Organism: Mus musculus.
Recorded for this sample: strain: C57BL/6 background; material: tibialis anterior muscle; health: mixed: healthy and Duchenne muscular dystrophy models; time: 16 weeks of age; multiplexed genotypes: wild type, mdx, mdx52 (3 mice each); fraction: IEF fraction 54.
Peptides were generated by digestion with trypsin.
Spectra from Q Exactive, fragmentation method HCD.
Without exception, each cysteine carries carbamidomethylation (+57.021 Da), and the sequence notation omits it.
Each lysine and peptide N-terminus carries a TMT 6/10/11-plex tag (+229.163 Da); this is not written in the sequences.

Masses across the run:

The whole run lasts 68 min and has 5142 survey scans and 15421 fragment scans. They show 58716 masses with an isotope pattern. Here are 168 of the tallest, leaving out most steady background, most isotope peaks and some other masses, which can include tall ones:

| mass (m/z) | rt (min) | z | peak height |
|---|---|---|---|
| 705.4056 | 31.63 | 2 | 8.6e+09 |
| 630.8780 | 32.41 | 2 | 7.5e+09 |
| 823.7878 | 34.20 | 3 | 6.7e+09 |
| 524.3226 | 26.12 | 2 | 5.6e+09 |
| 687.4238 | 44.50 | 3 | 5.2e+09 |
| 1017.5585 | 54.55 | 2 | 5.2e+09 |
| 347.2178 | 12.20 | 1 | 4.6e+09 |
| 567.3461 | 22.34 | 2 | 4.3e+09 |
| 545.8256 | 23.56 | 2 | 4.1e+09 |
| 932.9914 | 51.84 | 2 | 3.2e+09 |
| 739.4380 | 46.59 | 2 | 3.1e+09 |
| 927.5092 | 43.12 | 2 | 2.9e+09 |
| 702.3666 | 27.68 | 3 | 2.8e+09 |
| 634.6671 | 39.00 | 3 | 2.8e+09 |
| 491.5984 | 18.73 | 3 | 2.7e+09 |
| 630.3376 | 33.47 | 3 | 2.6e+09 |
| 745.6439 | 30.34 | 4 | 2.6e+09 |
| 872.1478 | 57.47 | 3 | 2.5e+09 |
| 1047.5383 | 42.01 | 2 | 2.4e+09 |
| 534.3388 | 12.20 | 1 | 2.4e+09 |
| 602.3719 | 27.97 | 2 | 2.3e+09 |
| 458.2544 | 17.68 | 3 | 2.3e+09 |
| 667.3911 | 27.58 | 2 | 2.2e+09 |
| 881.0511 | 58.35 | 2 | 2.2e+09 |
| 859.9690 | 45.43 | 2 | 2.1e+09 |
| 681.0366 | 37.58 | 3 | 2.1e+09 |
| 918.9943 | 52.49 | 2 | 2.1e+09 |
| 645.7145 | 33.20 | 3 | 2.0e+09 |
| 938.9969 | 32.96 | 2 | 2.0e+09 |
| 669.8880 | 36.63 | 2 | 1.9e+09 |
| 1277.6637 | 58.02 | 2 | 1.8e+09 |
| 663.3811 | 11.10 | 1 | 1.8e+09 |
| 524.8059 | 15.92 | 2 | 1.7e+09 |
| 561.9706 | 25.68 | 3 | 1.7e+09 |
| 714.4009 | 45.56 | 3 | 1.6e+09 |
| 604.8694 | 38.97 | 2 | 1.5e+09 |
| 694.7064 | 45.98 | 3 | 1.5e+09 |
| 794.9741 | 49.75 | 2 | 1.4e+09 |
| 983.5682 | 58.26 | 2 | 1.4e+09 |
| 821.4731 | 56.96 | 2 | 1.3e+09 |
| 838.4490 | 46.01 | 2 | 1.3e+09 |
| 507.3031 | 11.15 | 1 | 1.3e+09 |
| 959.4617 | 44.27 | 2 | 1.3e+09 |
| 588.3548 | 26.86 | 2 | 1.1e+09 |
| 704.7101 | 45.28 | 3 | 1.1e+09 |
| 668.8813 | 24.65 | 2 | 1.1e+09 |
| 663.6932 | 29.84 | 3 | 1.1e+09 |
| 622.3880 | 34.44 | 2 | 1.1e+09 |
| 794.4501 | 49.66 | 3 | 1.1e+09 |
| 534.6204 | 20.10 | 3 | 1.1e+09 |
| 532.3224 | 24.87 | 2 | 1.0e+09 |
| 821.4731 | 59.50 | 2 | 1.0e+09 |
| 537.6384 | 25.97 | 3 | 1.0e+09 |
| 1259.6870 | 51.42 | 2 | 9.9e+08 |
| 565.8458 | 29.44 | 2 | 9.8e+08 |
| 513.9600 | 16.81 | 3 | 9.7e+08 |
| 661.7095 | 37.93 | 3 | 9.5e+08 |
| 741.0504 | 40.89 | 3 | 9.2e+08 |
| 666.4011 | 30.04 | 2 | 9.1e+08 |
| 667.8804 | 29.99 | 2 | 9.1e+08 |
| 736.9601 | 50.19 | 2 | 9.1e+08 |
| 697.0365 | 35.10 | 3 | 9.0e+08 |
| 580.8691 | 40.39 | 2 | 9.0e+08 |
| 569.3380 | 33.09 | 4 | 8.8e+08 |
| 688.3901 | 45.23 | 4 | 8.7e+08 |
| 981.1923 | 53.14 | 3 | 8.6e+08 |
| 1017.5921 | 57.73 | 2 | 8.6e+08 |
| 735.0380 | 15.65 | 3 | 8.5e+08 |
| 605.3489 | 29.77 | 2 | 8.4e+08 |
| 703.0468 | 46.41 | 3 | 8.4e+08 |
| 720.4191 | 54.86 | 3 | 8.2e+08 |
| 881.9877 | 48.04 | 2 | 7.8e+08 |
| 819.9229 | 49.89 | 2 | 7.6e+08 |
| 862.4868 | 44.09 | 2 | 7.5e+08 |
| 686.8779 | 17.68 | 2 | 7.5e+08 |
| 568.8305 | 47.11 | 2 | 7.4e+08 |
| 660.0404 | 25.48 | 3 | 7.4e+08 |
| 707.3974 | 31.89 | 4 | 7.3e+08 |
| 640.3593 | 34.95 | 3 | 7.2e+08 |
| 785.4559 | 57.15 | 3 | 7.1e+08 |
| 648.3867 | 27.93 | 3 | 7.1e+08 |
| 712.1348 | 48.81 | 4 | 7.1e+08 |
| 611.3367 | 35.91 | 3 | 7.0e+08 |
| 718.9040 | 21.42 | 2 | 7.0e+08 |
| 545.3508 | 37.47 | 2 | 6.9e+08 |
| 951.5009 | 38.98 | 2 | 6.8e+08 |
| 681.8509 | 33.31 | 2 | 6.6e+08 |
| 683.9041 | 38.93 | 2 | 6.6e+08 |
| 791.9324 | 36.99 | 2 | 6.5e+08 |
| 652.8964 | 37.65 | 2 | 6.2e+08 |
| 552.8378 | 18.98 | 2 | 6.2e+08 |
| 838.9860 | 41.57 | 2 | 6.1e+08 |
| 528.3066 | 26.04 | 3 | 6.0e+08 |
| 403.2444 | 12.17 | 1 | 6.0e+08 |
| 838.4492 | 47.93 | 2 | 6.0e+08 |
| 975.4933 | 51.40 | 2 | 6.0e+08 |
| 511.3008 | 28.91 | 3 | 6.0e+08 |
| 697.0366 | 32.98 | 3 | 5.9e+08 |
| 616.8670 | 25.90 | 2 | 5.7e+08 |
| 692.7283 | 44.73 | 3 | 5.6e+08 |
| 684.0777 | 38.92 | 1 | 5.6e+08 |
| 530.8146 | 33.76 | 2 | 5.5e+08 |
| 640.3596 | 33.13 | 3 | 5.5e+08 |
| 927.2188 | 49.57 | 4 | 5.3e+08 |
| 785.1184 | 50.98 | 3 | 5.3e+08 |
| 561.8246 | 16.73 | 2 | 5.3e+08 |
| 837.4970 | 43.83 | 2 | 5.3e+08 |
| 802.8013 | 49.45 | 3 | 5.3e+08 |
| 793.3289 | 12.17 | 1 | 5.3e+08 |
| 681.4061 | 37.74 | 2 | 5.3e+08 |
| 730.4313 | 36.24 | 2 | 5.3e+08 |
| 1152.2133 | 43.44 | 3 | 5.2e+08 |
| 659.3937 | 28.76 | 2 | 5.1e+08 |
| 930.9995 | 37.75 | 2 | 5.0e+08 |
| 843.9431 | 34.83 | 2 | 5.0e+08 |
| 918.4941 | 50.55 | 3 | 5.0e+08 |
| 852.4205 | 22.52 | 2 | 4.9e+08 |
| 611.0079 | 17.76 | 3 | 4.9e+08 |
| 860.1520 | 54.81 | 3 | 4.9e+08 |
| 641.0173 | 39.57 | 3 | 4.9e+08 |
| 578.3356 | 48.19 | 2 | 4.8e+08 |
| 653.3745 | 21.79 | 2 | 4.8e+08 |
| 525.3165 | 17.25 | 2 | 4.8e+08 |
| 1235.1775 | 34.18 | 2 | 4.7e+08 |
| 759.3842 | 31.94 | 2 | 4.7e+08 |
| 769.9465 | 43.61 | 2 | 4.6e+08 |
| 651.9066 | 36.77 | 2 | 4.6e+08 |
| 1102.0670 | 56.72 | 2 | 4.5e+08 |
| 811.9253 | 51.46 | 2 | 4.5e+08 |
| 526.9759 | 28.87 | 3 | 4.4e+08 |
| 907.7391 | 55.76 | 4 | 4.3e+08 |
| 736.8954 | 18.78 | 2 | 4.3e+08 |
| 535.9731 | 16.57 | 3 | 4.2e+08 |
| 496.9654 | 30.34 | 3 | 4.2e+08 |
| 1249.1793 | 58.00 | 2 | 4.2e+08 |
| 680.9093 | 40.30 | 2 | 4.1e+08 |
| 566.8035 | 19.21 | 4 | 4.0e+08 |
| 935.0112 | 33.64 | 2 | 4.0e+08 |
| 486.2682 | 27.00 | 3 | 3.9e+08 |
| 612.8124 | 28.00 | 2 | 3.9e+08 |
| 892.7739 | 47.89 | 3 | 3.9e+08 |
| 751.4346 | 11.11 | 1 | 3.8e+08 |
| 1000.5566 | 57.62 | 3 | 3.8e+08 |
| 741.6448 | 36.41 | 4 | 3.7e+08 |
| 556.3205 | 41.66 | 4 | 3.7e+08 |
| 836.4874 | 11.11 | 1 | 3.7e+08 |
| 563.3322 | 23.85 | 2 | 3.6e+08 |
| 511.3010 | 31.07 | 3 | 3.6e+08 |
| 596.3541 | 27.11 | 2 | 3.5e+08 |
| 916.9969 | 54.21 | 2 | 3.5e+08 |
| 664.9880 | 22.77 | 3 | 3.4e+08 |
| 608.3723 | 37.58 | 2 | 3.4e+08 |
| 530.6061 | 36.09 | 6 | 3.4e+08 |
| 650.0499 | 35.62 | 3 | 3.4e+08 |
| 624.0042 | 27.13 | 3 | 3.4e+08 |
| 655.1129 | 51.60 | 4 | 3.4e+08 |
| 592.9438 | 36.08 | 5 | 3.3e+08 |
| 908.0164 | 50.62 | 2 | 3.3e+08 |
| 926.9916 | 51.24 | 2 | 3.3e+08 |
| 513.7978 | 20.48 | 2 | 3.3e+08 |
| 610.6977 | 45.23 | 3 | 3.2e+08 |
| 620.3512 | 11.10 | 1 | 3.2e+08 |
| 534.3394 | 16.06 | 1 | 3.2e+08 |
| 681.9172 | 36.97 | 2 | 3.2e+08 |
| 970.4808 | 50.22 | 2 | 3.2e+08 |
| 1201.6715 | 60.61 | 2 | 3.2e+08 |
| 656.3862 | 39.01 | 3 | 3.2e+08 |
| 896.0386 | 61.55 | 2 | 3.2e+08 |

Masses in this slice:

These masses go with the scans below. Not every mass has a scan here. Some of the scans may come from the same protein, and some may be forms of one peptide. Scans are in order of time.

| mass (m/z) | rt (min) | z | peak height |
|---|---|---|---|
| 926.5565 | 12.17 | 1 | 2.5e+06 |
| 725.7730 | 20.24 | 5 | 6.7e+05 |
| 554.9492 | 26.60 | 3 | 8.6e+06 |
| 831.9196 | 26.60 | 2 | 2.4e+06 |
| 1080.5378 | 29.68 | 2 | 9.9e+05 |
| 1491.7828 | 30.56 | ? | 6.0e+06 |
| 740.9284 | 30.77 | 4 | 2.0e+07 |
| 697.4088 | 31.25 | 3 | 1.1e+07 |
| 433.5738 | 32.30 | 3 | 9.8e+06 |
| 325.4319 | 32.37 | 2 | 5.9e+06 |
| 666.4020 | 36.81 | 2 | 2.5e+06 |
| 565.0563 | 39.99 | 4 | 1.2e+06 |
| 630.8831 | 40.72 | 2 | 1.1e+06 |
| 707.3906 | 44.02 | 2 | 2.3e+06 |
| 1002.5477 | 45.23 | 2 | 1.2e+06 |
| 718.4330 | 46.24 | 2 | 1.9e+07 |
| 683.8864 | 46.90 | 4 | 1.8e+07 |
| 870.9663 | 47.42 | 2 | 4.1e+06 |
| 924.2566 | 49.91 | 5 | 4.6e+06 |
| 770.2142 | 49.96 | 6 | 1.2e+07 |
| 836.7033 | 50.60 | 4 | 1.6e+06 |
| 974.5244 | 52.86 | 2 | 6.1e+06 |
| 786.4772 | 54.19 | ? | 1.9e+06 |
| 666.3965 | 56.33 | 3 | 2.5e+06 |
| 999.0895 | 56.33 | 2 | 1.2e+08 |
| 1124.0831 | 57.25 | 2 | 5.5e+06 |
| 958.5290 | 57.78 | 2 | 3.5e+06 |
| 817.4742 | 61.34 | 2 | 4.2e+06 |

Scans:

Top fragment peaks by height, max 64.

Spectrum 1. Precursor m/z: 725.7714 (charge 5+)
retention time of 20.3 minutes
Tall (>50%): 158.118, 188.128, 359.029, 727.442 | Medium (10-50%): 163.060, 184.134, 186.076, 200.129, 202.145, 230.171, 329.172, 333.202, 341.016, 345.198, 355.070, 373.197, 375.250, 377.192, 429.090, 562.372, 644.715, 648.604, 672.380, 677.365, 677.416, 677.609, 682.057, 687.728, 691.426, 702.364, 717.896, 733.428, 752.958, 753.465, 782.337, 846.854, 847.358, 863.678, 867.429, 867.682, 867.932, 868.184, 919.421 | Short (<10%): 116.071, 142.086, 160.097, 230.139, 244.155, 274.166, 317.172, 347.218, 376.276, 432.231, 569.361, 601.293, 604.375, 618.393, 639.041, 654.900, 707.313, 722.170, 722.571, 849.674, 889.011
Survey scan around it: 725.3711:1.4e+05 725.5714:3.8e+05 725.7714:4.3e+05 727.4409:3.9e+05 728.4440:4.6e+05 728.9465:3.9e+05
Suggested sequence: DSPSSSEDREEDEPSSRPVTSQTASKK isolated at M+1, fairly confident
Source protein: Isoform 2 of Torsin-1A-interacting protein 1 (Tor1aip1, Q921T2-2) (or a close relative)
Matched peaks:
230.171  tag ion
345.198  b1
376.276  y1
432.231  b2
604.375  y7^2
644.715  y14^3
654.900  y8^2
687.728  y15^3
707.313  b17^3
722.170  p-17^5
752.958  y10^2
753.465  y10^2 13C
782.337  b12^2
846.854  b13^2
847.358  b13^2 13C
919.421  b7

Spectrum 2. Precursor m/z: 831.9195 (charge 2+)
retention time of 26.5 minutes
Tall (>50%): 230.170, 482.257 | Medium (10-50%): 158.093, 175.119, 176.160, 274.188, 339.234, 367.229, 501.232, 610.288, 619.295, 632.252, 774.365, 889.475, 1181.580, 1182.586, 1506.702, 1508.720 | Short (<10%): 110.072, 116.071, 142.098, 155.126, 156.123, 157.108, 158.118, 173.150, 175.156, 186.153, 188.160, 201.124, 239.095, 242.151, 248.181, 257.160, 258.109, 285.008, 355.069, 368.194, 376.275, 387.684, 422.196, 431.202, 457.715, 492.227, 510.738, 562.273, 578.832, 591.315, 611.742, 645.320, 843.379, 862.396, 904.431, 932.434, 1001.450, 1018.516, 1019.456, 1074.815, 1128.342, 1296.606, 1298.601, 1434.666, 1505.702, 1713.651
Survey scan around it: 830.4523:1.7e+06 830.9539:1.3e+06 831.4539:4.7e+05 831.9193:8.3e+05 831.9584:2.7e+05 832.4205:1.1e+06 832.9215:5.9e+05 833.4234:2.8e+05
Suggested sequence: HDYESASLQEVR, confident
Source protein: Alpha-actinin-3 (Actn3, O88990)
Matched peaks:
110.072  H immonium
157.108  y1-18
158.093  y1-17
175.119  y1
201.124  int. SL
230.170  tag ion
242.151  int. LQ
257.160  y2-17
258.109  int. QE
274.188  y2
339.234  a1
367.229  b1
457.715  b6-18^2
482.257  b2
501.232  b7-18^2
645.320  b3
774.365  b4
843.379  b5-18
889.475  y8
904.431  a6
932.434  b6
1001.450  b7-18
1018.516  y9
1019.456  b7
1181.580  y10
1182.586  y10 13C
1296.606  y11

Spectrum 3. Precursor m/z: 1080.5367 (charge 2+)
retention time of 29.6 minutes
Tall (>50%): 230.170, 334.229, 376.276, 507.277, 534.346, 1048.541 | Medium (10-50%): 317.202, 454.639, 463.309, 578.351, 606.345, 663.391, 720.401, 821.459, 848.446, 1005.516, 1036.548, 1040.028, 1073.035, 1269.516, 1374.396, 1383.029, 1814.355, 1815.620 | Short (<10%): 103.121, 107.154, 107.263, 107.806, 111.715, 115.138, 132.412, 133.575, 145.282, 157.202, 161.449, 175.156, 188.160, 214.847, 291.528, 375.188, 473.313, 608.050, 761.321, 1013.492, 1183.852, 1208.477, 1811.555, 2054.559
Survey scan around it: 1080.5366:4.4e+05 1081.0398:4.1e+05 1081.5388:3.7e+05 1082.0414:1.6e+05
Suggested sequence: SW(kyn)VNQM(ox)ESQTGEASK, fairly confident
Source protein: Ras GTPase-activating-like protein IQGAP1 (Iqgap1, Q9JKF1)
Matched peaks:
230.170  tag ion
317.202  b1
376.276  y1
463.309  y2
507.277  b2
534.346  y3
578.351  a3
606.345  b3
663.391  y4
821.459  y6
848.446  b5
1036.548  y8
1048.541  p-64^2

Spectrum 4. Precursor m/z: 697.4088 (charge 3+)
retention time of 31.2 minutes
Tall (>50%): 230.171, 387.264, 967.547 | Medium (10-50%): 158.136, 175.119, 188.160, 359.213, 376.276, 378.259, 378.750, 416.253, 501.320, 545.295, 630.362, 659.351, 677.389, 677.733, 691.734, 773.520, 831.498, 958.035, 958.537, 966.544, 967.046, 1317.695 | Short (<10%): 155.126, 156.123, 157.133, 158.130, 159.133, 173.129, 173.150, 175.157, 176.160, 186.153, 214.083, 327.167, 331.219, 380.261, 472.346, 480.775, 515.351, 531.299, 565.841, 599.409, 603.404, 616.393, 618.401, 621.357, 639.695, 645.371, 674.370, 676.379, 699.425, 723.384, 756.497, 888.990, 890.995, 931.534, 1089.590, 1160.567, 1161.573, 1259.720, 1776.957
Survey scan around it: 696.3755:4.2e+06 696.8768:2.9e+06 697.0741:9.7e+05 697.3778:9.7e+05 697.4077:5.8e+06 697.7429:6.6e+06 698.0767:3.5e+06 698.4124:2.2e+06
Suggested sequence: no reliable match

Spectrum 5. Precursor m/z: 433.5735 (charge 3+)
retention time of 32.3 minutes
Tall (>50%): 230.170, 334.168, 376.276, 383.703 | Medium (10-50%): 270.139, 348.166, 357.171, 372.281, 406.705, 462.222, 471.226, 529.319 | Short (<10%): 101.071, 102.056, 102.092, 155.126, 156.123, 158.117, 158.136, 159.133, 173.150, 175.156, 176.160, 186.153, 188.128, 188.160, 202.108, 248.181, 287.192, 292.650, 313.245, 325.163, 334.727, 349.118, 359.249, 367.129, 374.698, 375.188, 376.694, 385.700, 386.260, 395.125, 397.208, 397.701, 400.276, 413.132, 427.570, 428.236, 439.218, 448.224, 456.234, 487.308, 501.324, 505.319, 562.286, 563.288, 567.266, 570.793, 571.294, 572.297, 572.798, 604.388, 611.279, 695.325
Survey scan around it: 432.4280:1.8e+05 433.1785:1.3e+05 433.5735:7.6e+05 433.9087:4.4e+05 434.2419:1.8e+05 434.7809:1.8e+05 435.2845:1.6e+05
Suggested sequence: GLEQVEK + a calcium ion in place of two protons (+37.947 Da) (site open), fairly confident
Source protein: Alpha-actinin-3 (Actn3, O88990)
Matched peaks:
101.071  Q immonium
102.056  E immonium
230.170  tag ion
287.192  b1
359.249  y1-17
372.281  a2
376.276  y1
400.276  b2
427.570  p-18^3
487.308  y2-18
505.319  y2
567.266  b3
604.388  y3
695.325  b4

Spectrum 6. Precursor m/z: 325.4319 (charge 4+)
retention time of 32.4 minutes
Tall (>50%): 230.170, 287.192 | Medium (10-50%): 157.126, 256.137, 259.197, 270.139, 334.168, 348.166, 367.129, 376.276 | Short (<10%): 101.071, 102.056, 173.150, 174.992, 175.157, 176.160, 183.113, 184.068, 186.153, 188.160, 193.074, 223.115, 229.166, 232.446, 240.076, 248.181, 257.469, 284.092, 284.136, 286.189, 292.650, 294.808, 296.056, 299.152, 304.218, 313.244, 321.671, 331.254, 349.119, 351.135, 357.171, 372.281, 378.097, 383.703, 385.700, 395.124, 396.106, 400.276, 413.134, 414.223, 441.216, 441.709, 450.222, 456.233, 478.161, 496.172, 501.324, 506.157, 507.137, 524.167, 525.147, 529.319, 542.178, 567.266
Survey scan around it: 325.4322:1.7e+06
Suggested sequence: no peptide assigned

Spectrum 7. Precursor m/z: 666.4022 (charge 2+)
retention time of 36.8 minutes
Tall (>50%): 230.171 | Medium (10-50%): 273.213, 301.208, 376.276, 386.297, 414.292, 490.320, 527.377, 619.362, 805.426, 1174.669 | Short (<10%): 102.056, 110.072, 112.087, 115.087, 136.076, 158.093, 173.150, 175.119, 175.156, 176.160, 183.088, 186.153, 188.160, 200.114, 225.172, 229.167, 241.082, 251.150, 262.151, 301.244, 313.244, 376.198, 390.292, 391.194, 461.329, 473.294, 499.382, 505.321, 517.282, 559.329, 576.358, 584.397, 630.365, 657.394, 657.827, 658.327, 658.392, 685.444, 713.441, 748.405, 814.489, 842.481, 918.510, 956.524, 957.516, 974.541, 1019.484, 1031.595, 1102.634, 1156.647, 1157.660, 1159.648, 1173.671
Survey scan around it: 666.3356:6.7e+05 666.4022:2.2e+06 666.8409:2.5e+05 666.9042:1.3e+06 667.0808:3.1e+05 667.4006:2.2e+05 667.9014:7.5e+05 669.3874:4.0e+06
Suggested sequence: ALLGEENK, confident
Source protein: Long-chain specific acyl-CoA dehydrogenase, mitochondrial (Acadl, P51174)
Matched peaks:
102.056  E immonium
230.171  tag ion
273.213  a1
301.208  b1
376.276  y1
386.297  a2
414.292  b2
473.294  y2-17
490.320  y2
499.382  a3
527.377  b3
584.397  b4
619.362  y3
657.394  p-18^2
685.444  a5
713.441  b5
748.405  y4
805.426  y5
814.489  a6
842.481  b6
918.510  y6
956.524  b7
1031.595  y7

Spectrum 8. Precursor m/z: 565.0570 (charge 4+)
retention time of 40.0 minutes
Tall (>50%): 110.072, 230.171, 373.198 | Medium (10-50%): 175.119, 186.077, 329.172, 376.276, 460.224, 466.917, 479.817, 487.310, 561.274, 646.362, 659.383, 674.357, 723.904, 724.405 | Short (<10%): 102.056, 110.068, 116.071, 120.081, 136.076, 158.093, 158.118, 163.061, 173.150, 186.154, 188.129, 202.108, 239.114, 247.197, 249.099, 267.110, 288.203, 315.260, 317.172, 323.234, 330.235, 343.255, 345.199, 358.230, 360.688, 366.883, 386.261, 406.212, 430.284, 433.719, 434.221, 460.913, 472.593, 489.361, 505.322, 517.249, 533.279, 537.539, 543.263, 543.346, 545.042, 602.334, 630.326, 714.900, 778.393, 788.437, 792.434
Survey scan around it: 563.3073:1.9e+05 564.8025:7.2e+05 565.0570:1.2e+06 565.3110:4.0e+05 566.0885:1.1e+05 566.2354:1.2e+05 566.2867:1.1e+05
Suggested sequence: DDTLHETE(me)DVKE(me)AIR, leaning / DDTLHETED(me)VKE(me)AIR, doubtful
Too few site-determining ions to place the modification firmly.
Source protein: Cytochrome b-c1 complex subunit 7 (Uqcrb, Q9D855)
Matched peaks under the best match:
102.056  E immonium
110.072  H immonium
158.093  y1-17
175.119  y1
230.171  tag ion
239.114  int. HE-28
249.099  int. HE-18
267.110  int. HE
288.203  y2
345.199  b1
406.212  b5^2
430.284  y5^2
460.224  b2
479.817  y6^2
533.279  a3
543.263  b3-18
561.274  b3
646.362  a4
659.383  y9^2
674.357  b4
714.900  y10-18^2
723.904  y10^2
724.405  y10^2 13C
792.434  y11^2

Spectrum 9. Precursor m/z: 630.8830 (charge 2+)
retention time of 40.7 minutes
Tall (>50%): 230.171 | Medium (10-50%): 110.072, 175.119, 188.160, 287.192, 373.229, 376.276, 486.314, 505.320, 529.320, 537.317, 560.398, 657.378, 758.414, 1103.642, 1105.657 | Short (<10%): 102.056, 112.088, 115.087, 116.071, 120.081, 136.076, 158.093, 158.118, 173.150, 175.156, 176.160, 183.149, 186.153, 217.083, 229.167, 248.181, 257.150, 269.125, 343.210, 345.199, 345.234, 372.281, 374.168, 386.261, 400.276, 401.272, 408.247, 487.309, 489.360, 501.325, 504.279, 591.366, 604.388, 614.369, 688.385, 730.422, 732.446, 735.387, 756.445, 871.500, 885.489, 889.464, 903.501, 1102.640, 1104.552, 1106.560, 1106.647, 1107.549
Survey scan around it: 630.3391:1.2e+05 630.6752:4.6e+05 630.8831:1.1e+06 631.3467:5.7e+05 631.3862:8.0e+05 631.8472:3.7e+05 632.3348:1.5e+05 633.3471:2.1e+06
Against scan 5, this peptide measures about 37.95 Da lighter. The peaks in common include scan 5's b1, b2, y1, y2 and y3. Moved by the same mass: that scan's b3 to 529.320, b4 to 657.378.
Suggested sequence: GLEQVEK, confident
Source protein: Alpha-actinin-3 (Actn3, O88990)
Matched peaks:
102.056  E immonium
230.171  tag ion
287.192  b1
372.281  a2
376.276  y1
400.276  b2
487.309  y2-18
501.325  a3
505.320  y2
529.320  b3
604.388  y3
657.378  b4
732.446  y4
756.445  b5
885.489  b6

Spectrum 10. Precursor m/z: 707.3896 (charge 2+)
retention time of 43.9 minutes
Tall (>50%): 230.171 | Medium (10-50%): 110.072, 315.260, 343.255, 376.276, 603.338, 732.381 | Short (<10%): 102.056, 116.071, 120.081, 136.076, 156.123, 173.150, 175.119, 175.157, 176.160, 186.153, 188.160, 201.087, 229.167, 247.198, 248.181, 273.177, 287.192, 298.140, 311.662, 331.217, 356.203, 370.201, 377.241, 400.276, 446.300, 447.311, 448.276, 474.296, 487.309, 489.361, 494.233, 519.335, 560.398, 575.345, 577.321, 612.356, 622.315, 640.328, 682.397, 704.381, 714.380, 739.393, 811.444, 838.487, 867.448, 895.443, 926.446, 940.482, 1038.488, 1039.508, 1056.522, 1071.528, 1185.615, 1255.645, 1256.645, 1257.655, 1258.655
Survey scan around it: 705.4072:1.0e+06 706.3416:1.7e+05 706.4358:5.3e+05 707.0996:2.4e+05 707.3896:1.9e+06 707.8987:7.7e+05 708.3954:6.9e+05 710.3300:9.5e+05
Suggested sequence: LMEEYE(me)K, fairly confident
Source protein: Alpha-actinin-3 (Actn3, O88990)
Matched peaks:
102.056  E immonium
136.076  Y immonium
230.171  tag ion
315.260  a1
343.255  b1
376.276  y1
446.300  a2
474.296  b2
519.335  y2
575.345  a3
603.338  b3
682.397  y3
704.381  a4
732.381  b4
811.444  y4
867.448  a5
895.443  b5
940.482  y5
1071.528  y6

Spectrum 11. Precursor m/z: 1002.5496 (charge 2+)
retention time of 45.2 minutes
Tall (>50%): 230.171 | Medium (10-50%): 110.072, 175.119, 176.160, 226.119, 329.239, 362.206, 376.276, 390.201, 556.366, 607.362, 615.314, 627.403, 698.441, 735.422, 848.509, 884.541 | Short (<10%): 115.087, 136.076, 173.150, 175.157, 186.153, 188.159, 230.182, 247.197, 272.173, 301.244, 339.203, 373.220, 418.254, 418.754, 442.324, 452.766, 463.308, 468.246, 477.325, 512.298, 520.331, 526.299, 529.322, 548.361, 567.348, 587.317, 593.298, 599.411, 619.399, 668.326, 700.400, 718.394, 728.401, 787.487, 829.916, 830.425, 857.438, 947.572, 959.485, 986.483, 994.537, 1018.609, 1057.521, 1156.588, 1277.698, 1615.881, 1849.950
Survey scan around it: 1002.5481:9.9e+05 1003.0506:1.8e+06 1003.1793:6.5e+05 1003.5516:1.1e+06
Suggested sequence: CPQIEEAVIQSGSK, confident
Source protein: Guanine nucleotide-binding protein-like 3 (Gnl3, Q8CI11)
Matched peaks:
230.171  tag ion
339.203  int. PQI
362.206  a1
376.276  y1
390.201  b1
463.308  y2
468.246  int. PQIE
520.331  y3
587.317  a3
607.362  y4
615.314  b3
668.326  int. PQIEEA
700.400  a4
718.394  y5-17
728.401  b4
735.422  y5
848.509  y6
857.438  b5
947.572  y7
986.483  b6
1018.609  y8
1057.521  b7
1156.588  b8

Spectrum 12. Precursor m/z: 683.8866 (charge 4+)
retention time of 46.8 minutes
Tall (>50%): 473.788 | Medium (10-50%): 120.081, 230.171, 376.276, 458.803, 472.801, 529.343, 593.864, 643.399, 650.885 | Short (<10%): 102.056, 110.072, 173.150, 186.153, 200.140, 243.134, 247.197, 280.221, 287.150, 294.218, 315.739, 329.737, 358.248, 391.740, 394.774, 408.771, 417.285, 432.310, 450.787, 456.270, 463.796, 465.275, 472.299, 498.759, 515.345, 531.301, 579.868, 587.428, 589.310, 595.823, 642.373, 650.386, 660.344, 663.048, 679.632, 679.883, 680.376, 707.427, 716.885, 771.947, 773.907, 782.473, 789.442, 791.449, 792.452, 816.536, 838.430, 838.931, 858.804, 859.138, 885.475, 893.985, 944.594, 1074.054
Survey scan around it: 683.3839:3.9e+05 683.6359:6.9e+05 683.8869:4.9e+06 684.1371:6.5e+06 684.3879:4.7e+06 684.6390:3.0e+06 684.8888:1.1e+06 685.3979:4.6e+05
Suggested sequence: KAGTQIENIEEDFRN(-nh3)GLK, leaning
Source protein: Alpha-actinin-3 (Actn3, O88990) (or a close relative), if the peptide is right
Matched peaks:
102.056  E immonium
120.081  F immonium
230.171  tag ion
243.134  int. IE
294.218  b1^2
329.737  b2^2
358.248  b3^2
376.276  y1
391.740  y5-17^2
408.771  b4^2
463.796  b5-18^2
465.275  y6-17^2
472.801  b5^2
473.788  y6^2
529.343  b6^2
531.301  y7^2
587.428  b1
593.864  b7^2
595.823  y8^2
642.373  b8-17^2
643.399  y4
650.885  b8^2
660.344  y9^2
679.632  p-17^4
679.883  p-17^4 13C
707.427  b9^2
716.885  y10^2
771.947  b10^2
773.907  y11^2
782.473  y5-17
816.536  b4
838.430  y12^2
838.931  y12^2 13C
885.475  b12-17^2
893.985  b12^2
944.594  b5

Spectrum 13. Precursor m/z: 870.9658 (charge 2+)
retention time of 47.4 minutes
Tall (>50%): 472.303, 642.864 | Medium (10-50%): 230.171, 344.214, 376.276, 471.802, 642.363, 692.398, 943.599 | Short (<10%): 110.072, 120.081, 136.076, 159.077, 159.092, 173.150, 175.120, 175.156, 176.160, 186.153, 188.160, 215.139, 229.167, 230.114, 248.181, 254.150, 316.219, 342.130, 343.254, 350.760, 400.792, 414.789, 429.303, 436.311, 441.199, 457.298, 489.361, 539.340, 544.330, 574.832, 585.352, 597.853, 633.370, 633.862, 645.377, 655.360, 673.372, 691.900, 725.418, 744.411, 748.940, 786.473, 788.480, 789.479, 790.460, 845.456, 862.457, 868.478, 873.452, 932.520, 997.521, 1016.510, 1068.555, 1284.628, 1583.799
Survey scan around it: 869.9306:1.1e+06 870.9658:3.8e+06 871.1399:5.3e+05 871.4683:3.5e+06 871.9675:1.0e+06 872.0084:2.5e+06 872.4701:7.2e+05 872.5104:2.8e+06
Suggested sequence: NISEAEE(me)WYK, fairly confident
Source protein: Desmin (Des, P31001)
Matched peaks:
136.076  Y immonium
159.092  W immonium
230.171  tag ion
316.219  a1
344.214  b1
376.276  y1
429.303  a2
457.298  b2
539.340  y2
544.330  b3
645.377  a4
655.360  b4-18
673.372  b4
725.418  y3
744.411  b5
845.456  a6
862.457  p-17^2
868.478  y4
873.452  b6
997.521  y5
1016.510  b7
1068.555  y6
1284.628  y8

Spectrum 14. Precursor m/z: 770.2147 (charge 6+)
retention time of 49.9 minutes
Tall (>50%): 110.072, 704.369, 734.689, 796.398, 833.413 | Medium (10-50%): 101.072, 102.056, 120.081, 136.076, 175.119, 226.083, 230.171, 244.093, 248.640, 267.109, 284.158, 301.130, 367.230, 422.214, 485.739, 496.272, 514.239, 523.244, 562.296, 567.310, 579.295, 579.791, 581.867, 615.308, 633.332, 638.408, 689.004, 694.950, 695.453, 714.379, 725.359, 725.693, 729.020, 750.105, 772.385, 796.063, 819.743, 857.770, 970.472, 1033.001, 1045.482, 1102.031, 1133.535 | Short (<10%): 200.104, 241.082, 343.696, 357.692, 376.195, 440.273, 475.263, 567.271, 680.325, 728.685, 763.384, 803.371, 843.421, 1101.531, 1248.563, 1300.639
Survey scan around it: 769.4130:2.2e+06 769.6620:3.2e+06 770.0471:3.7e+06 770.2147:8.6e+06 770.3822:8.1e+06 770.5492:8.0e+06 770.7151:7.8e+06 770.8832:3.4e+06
Suggested sequence: HEAFESDLAAHQDRVEHIAALAQELNELDYHEAASVNSR isolated at M+1, fairly confident
Source protein: Alpha-actinin-3 (Actn3, O88990)
Matched peaks:
101.072  Q immonium
102.056  E immonium
110.072  H immonium
120.081  F immonium
136.076  Y immonium
175.119  y1
200.104  int. AQ
230.171  tag ion
244.093  int. QD
248.640  b2^2
267.109  int. EH
284.158  b3^2
301.130  int. YH
357.692  b4^2
367.230  b1
376.195  y3
422.214  b5^2
475.263  y4
485.739  y9^2
496.272  b2
514.239  b7-18^2
523.244  b7^2
562.296  y5
567.271  y10^2
567.310  b3
579.791  b8^2
615.308  b9^2
633.332  y6
689.004  b16^3
704.369  y7
714.379  b4
734.689  b17^3
772.385  b18^3
796.063  b19^3
796.398  b19^3 13C
819.743  b20^3
833.413  y8
843.421  b5
970.472  y9
1033.001  b16^2
1045.482  b7
1101.531  b17^2
1102.031  b17^2 13C
1133.535  y10
1248.563  y11
1300.639  b10

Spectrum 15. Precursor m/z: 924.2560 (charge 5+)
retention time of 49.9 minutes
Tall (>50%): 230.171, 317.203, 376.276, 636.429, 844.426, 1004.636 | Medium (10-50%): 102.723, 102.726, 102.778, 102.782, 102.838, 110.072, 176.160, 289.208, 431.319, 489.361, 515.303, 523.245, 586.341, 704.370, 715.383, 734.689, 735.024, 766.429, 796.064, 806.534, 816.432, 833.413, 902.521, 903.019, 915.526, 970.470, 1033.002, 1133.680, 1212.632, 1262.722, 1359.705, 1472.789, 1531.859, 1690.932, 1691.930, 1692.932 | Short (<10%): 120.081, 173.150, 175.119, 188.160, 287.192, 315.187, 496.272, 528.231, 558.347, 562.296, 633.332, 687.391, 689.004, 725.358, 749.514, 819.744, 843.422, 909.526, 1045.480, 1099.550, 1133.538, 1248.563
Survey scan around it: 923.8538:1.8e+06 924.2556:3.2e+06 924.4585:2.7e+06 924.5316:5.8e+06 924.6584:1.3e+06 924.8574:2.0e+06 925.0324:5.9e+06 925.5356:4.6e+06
Suggested sequence: HEAFESDLAAHQDRVEHIAALAQELNELDYHEAASVNSR isolated at M+2, leaning / HEAFESDLAAHQDRVEHIAALAQELN(deam)ELDYHEAASVNSR isolated at M+1, doubtful
Either deamidation, or the instrument picked a heavier isotope.
Source protein: Alpha-actinin-3 (Actn3, O88990)
Matched peaks under the best match:
110.072  H immonium
120.081  F immonium
175.119  y1
230.171  tag ion
496.272  b2
523.245  b7^2
562.296  y5
633.332  y6
689.004  b16^3
704.370  y7
734.689  b17^3
735.024  b17^3 13C
796.064  b19^3
819.744  b20^3
833.413  y8
843.422  b5
844.426  b5 13C
970.470  y9
1033.002  b16^2
1045.480  b7
1133.538  y10
1248.563  y11

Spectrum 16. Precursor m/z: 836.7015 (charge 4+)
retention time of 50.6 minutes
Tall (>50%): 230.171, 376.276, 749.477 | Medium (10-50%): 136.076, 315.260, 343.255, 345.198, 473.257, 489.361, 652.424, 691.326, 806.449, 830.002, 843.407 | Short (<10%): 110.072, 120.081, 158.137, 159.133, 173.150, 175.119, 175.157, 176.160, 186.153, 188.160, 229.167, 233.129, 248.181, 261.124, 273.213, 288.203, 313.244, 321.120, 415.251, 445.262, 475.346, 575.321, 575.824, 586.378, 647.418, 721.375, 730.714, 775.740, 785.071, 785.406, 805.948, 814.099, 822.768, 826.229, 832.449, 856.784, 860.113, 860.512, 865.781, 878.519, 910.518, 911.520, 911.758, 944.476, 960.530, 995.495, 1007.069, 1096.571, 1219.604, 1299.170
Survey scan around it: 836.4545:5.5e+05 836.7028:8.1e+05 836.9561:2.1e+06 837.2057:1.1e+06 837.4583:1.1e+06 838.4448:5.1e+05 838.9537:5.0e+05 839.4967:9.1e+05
Suggested sequence: DQW(diox)TKYEEDKFYLEPYLK, fairly confident
Source protein: Cytochrome b-c1 complex subunit 7 (Uqcrb, Q9D855)
Matched peaks:
120.081  F immonium
136.076  Y immonium
230.171  tag ion
233.129  int. PY-28
261.124  int. PY
345.198  b1
376.276  y1
445.262  a2
473.257  b2
489.361  y2
575.321  b5^2
575.824  b5^2 13C
652.424  y3
691.326  b3
721.375  b7^2
730.714  b11^3
749.477  y4
785.071  b12^3
785.406  b12^3 13C
822.768  b13^3
830.002  y9^2
832.449  p-17^4
843.407  b9^2
860.512  y5-18
865.781  b14^3
878.519  y5

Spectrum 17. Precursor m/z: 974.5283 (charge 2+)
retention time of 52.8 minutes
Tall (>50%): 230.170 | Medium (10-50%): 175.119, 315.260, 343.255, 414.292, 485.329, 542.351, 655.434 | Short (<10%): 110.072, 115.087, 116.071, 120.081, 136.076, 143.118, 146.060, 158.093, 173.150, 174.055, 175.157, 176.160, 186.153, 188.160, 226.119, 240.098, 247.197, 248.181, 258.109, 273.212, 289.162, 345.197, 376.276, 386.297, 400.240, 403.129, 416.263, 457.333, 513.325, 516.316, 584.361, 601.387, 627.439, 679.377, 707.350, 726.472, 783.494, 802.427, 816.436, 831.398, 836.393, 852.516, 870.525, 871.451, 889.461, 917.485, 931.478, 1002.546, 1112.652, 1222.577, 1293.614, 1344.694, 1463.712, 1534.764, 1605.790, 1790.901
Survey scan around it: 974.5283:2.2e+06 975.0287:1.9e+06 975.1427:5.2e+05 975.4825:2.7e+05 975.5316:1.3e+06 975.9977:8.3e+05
Suggested sequence: LAAGLAGSLEEQM(diox)AGLR, fairly confident
Source protein: Alpha-actinin-3 (Actn3, O88990)
Matched peaks:
158.093  y1-17
175.119  y1
230.170  tag ion
240.098  int. EQ-18
258.109  int. EQ
315.260  a1
343.255  b1
386.297  a2
414.292  b2
416.263  y4
457.333  a3
485.329  b3
542.351  b4
627.439  a5
655.434  b5
707.350  y6
726.472  b6
783.494  b7
836.393  y7
852.516  b8-18
870.525  b8
1112.652  b10
1222.577  y11
1293.614  y12
1463.712  y14
1534.764  y15
1605.790  y16

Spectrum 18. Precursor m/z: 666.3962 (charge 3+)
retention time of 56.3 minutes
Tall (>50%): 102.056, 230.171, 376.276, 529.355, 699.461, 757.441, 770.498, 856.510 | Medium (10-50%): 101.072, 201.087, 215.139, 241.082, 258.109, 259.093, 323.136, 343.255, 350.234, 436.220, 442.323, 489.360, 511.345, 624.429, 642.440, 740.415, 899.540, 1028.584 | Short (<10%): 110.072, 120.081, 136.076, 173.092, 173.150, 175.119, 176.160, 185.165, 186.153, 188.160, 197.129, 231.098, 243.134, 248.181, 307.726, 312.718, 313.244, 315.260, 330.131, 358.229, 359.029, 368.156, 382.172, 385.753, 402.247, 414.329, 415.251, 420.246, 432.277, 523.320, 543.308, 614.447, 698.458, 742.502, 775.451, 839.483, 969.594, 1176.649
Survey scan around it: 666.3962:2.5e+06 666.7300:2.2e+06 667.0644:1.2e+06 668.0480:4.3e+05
Suggested sequence: LVSIGAEEIVD(-h2o)GNLK, fairly confident
Source protein: Alpha-actinin-3 (Actn3, O88990)
Matched peaks:
102.056  E immonium
173.092  int. AE-28
201.087  int. AE
215.139  int. EI-28
230.171  tag ion
231.098  int. EE-28
241.082  int. EE-18
243.134  int. EI
258.109  int. GAE
259.093  int. EE
315.260  a1
330.131  int. AEE
343.255  b1
368.156  int. VD(-h2o)GN
376.276  y1
382.172  int. D(-h2o)GNL
414.329  a2
420.246  y6-17^2
442.323  b2
489.360  y2
511.345  b3-18
529.355  b3
614.447  a4
624.429  b4-18
642.440  b4
699.461  b5
740.415  y5-17
742.502  a6
757.441  y5
770.498  b6
839.483  y6-17
856.510  y6
899.540  b7
969.594  y7
1028.584  b8

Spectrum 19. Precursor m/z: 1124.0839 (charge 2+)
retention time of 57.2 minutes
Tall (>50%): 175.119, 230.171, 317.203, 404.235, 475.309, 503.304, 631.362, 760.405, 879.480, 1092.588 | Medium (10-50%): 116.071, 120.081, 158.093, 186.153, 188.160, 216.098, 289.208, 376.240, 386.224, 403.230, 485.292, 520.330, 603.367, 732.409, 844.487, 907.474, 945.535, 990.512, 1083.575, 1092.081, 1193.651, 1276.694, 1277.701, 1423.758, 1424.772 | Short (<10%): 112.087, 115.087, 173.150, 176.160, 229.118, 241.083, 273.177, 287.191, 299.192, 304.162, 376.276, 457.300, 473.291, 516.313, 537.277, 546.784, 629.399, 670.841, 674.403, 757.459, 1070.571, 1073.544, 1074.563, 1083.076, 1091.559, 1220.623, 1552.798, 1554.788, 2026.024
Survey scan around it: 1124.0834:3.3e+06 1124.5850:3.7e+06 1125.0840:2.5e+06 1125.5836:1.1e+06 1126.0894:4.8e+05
Suggested sequence: SSVQEFM(ox)TFTSQLIVER, confident
Source protein: Synaptobrevin homolog YKT6 (Ykt6, Q9CQW1)
Matched peaks:
112.087  R-17 immonium
120.081  F immonium
158.093  y1-17
175.119  y1
216.098  int. SQ
229.118  int. VE
230.171  tag ion
289.208  a1
304.162  y2
317.203  b1
376.240  a2
386.224  b2-18
403.230  y3
404.235  b2
475.309  a3
485.292  b3-18
503.304  b3
516.313  y4
603.367  a4
629.399  y5
631.362  b4
732.409  a5
757.459  y6
760.405  b5
844.487  y7
879.480  a6
907.474  b6
945.535  y8
990.512  b7-64
1091.559  b8-64
1092.081  p-64^2
1092.588  p-64^2 13C
1193.651  y10
1276.694  y11-64
1277.701  y11-64 13C
1423.758  y12-64
1424.772  y12-64 13C
1552.798  y13-64

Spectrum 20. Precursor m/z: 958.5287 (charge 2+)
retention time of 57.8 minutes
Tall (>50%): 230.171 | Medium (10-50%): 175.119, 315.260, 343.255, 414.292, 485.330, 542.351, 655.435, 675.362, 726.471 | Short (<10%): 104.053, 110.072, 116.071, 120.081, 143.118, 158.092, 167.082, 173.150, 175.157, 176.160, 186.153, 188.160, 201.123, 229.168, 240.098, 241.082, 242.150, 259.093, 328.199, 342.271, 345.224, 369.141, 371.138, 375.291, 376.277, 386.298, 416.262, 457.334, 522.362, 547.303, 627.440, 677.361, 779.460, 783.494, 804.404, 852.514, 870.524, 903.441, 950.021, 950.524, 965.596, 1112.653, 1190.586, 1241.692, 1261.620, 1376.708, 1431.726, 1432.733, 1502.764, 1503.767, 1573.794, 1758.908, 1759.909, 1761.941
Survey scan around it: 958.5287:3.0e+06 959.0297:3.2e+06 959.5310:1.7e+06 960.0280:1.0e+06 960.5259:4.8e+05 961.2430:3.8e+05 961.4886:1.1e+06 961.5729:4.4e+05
Compared with scan 17, the neutral mass is about 32.00 Da lighter. The peaks in common include that scan's b4, b5, b6, b7, b8, b10, y1 and y4. Shifted by that mass: that scan's y6 to 675.362, y7 to 804.404, y11 to 1190.586, y12 to 1261.620, y14 to 1431.726.
Suggested sequence: LAAGLAGSLEEQMAGLR, confident
Source protein: Alpha-actinin-3 (Actn3, O88990)
Matched peaks:
104.053  M immonium
158.092  y1-17
175.119  y1
201.123  int. SL
230.171  tag ion
241.082  int. EE-18
242.150  int. AGL
259.093  int. EE
315.260  a1
328.199  y3-17
343.255  b1
345.224  y3
386.298  a2
414.292  b2
416.262  y4
457.334  a3
485.330  b3
542.351  b4
547.303  y5
627.440  a5
655.435  b5
675.362  y6
726.471  b6
783.494  b7
804.404  y7
852.514  b8-18
870.524  b8
950.021  p-17^2
950.524  p-17^2 13C
965.596  b9-18
1112.653  b10
1190.586  y11
1241.692  b11
1261.620  y12
1431.726  y14
1432.733  y14 13C
1502.764  y15
1503.767  y15 13C
1573.794  y16

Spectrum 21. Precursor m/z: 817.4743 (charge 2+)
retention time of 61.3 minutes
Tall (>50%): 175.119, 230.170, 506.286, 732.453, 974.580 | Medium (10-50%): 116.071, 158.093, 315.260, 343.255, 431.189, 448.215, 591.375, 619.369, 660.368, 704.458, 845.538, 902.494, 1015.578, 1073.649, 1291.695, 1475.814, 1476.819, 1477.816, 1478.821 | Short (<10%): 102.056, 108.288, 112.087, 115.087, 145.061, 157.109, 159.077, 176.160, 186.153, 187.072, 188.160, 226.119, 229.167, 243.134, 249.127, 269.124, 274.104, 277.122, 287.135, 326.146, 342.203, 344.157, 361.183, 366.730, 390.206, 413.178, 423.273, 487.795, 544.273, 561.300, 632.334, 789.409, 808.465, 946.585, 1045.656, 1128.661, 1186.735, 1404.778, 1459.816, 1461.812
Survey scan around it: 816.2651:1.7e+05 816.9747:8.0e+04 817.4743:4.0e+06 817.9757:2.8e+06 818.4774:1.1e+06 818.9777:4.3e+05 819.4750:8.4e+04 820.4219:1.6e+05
Suggested sequence: LM(diox)LLLEVISGER, fairly confident
Source protein: Alpha-actinin-3 (Actn3, O88990) (or a close relative)
Matched peaks:
102.056  E immonium
112.087  R-17 immonium
145.061  int. SG
157.109  y1-18
158.093  y1-17
159.077  int. GE-28
175.119  y1
187.072  int. GE
230.170  tag ion
243.134  int. LE
249.127  int. M(diox)L-28
274.104  int. SGE
277.122  int. M(diox)L
287.135  y2-17
315.260  a1
342.203  int. LEV
343.255  b1
344.157  y3-17
361.183  y3
390.206  int. M(diox)LL
431.189  y4-17
448.215  y4
506.286  b2
544.273  y5-17
561.300  y5
591.375  a3
619.369  b3
660.368  y6
704.458  a4
732.453  b4
789.409  y7
808.465  p-18^2
845.538  b5
902.494  y8
946.585  a6
974.580  b6
1015.578  y9
1045.656  a7
1073.649  b7
1128.661  y10
1186.735  b8
1291.695  y11
1459.816  b11

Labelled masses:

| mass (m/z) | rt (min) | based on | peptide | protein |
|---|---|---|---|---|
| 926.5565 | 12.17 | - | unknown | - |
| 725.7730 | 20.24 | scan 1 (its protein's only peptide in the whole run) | DSPSSSEDREEDEPSSRPVTSQTASKK isolated at M+1 | Tor1aip1 (or a close relative) (rests on one peptide) |
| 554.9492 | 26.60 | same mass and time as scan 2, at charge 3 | HDYESASLQEVR | Actn3 |
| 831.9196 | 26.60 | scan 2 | HDYESASLQEVR | Actn3 |
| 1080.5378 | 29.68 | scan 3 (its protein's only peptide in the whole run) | SW(kyn)VNQM(ox)ESQTGEASK | Iqgap1 (rests on one peptide) |
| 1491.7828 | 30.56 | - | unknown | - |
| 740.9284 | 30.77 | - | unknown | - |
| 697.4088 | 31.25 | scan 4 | unknown | - |
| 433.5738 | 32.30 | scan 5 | GLEQVEK and a calcium ion in place of two protons (+37.947 Da), position not fixed by the fragments | Actn3 |
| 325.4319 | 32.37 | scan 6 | unknown | - |
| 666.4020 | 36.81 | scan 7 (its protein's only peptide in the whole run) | ALLGEENK | Acadl (rests on one peptide) |
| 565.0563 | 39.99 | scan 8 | DDTLHETE(me)DVKE(me)AIR (site uncertain) | Uqcrb |
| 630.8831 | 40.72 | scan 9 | GLEQVEK | Actn3 |
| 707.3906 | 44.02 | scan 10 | LMEEYE(me)K | Actn3 |
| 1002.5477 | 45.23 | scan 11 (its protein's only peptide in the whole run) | CPQIEEAVIQSGSK | Gnl3 (rests on one peptide) |
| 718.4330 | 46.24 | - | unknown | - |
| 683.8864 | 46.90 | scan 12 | KAGTQIENIEEDFRN(-nh3)GLK (uncertain) | Actn3 (or a close relative), if the peptide is right |
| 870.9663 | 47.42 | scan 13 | NISEAEE(me)WYK | Des |
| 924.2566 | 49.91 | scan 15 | HEAFESDLAAHQDRVEHIAALAQELNELDYHEAASVNSR isolated at M+2 (uncertain) | Actn3 |
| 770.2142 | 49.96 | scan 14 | HEAFESDLAAHQDRVEHIAALAQELNELDYHEAASVNSR isolated at M+1 | Actn3 |
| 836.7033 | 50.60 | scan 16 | DQW(diox)TKYEEDKFYLEPYLK | Uqcrb |
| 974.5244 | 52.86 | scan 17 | LAAGLAGSLEEQM(diox)AGLR | Actn3 |
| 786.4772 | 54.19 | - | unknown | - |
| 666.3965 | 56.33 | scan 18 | LVSIGAEEIVD(-h2o)GNLK | Actn3 |
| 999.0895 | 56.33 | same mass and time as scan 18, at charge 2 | LVSIGAEEIVD(-h2o)GNLK | Actn3 |
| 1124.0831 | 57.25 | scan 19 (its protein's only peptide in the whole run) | SSVQEFM(ox)TFTSQLIVER | Ykt6 (rests on one peptide) |
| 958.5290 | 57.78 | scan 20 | LAAGLAGSLEEQMAGLR | Actn3 |
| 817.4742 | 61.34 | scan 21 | LM(diox)LLLEVISGER | Actn3 (or a close relative) |

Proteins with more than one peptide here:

- Scans 2, 5, 9, 10, 14, 15, 17, 18, 20 and 21: 7 peptides of Alpha-actinin-3 (Actn3, O88990). These scans cover residues 78-89, 120-134, 288-294, 383-389, 433-444, 450-488 and 669-685 of its 900 residues. 1 of the peptides could also come from a close relative. Scan 12 may belong here too.
- Scans 8 and 16: 2 peptides of Cytochrome b-c1 complex subunit 7 (Uqcrb, Q9D855). These scans cover residues 35-49 and 79-96 of its 111 residues.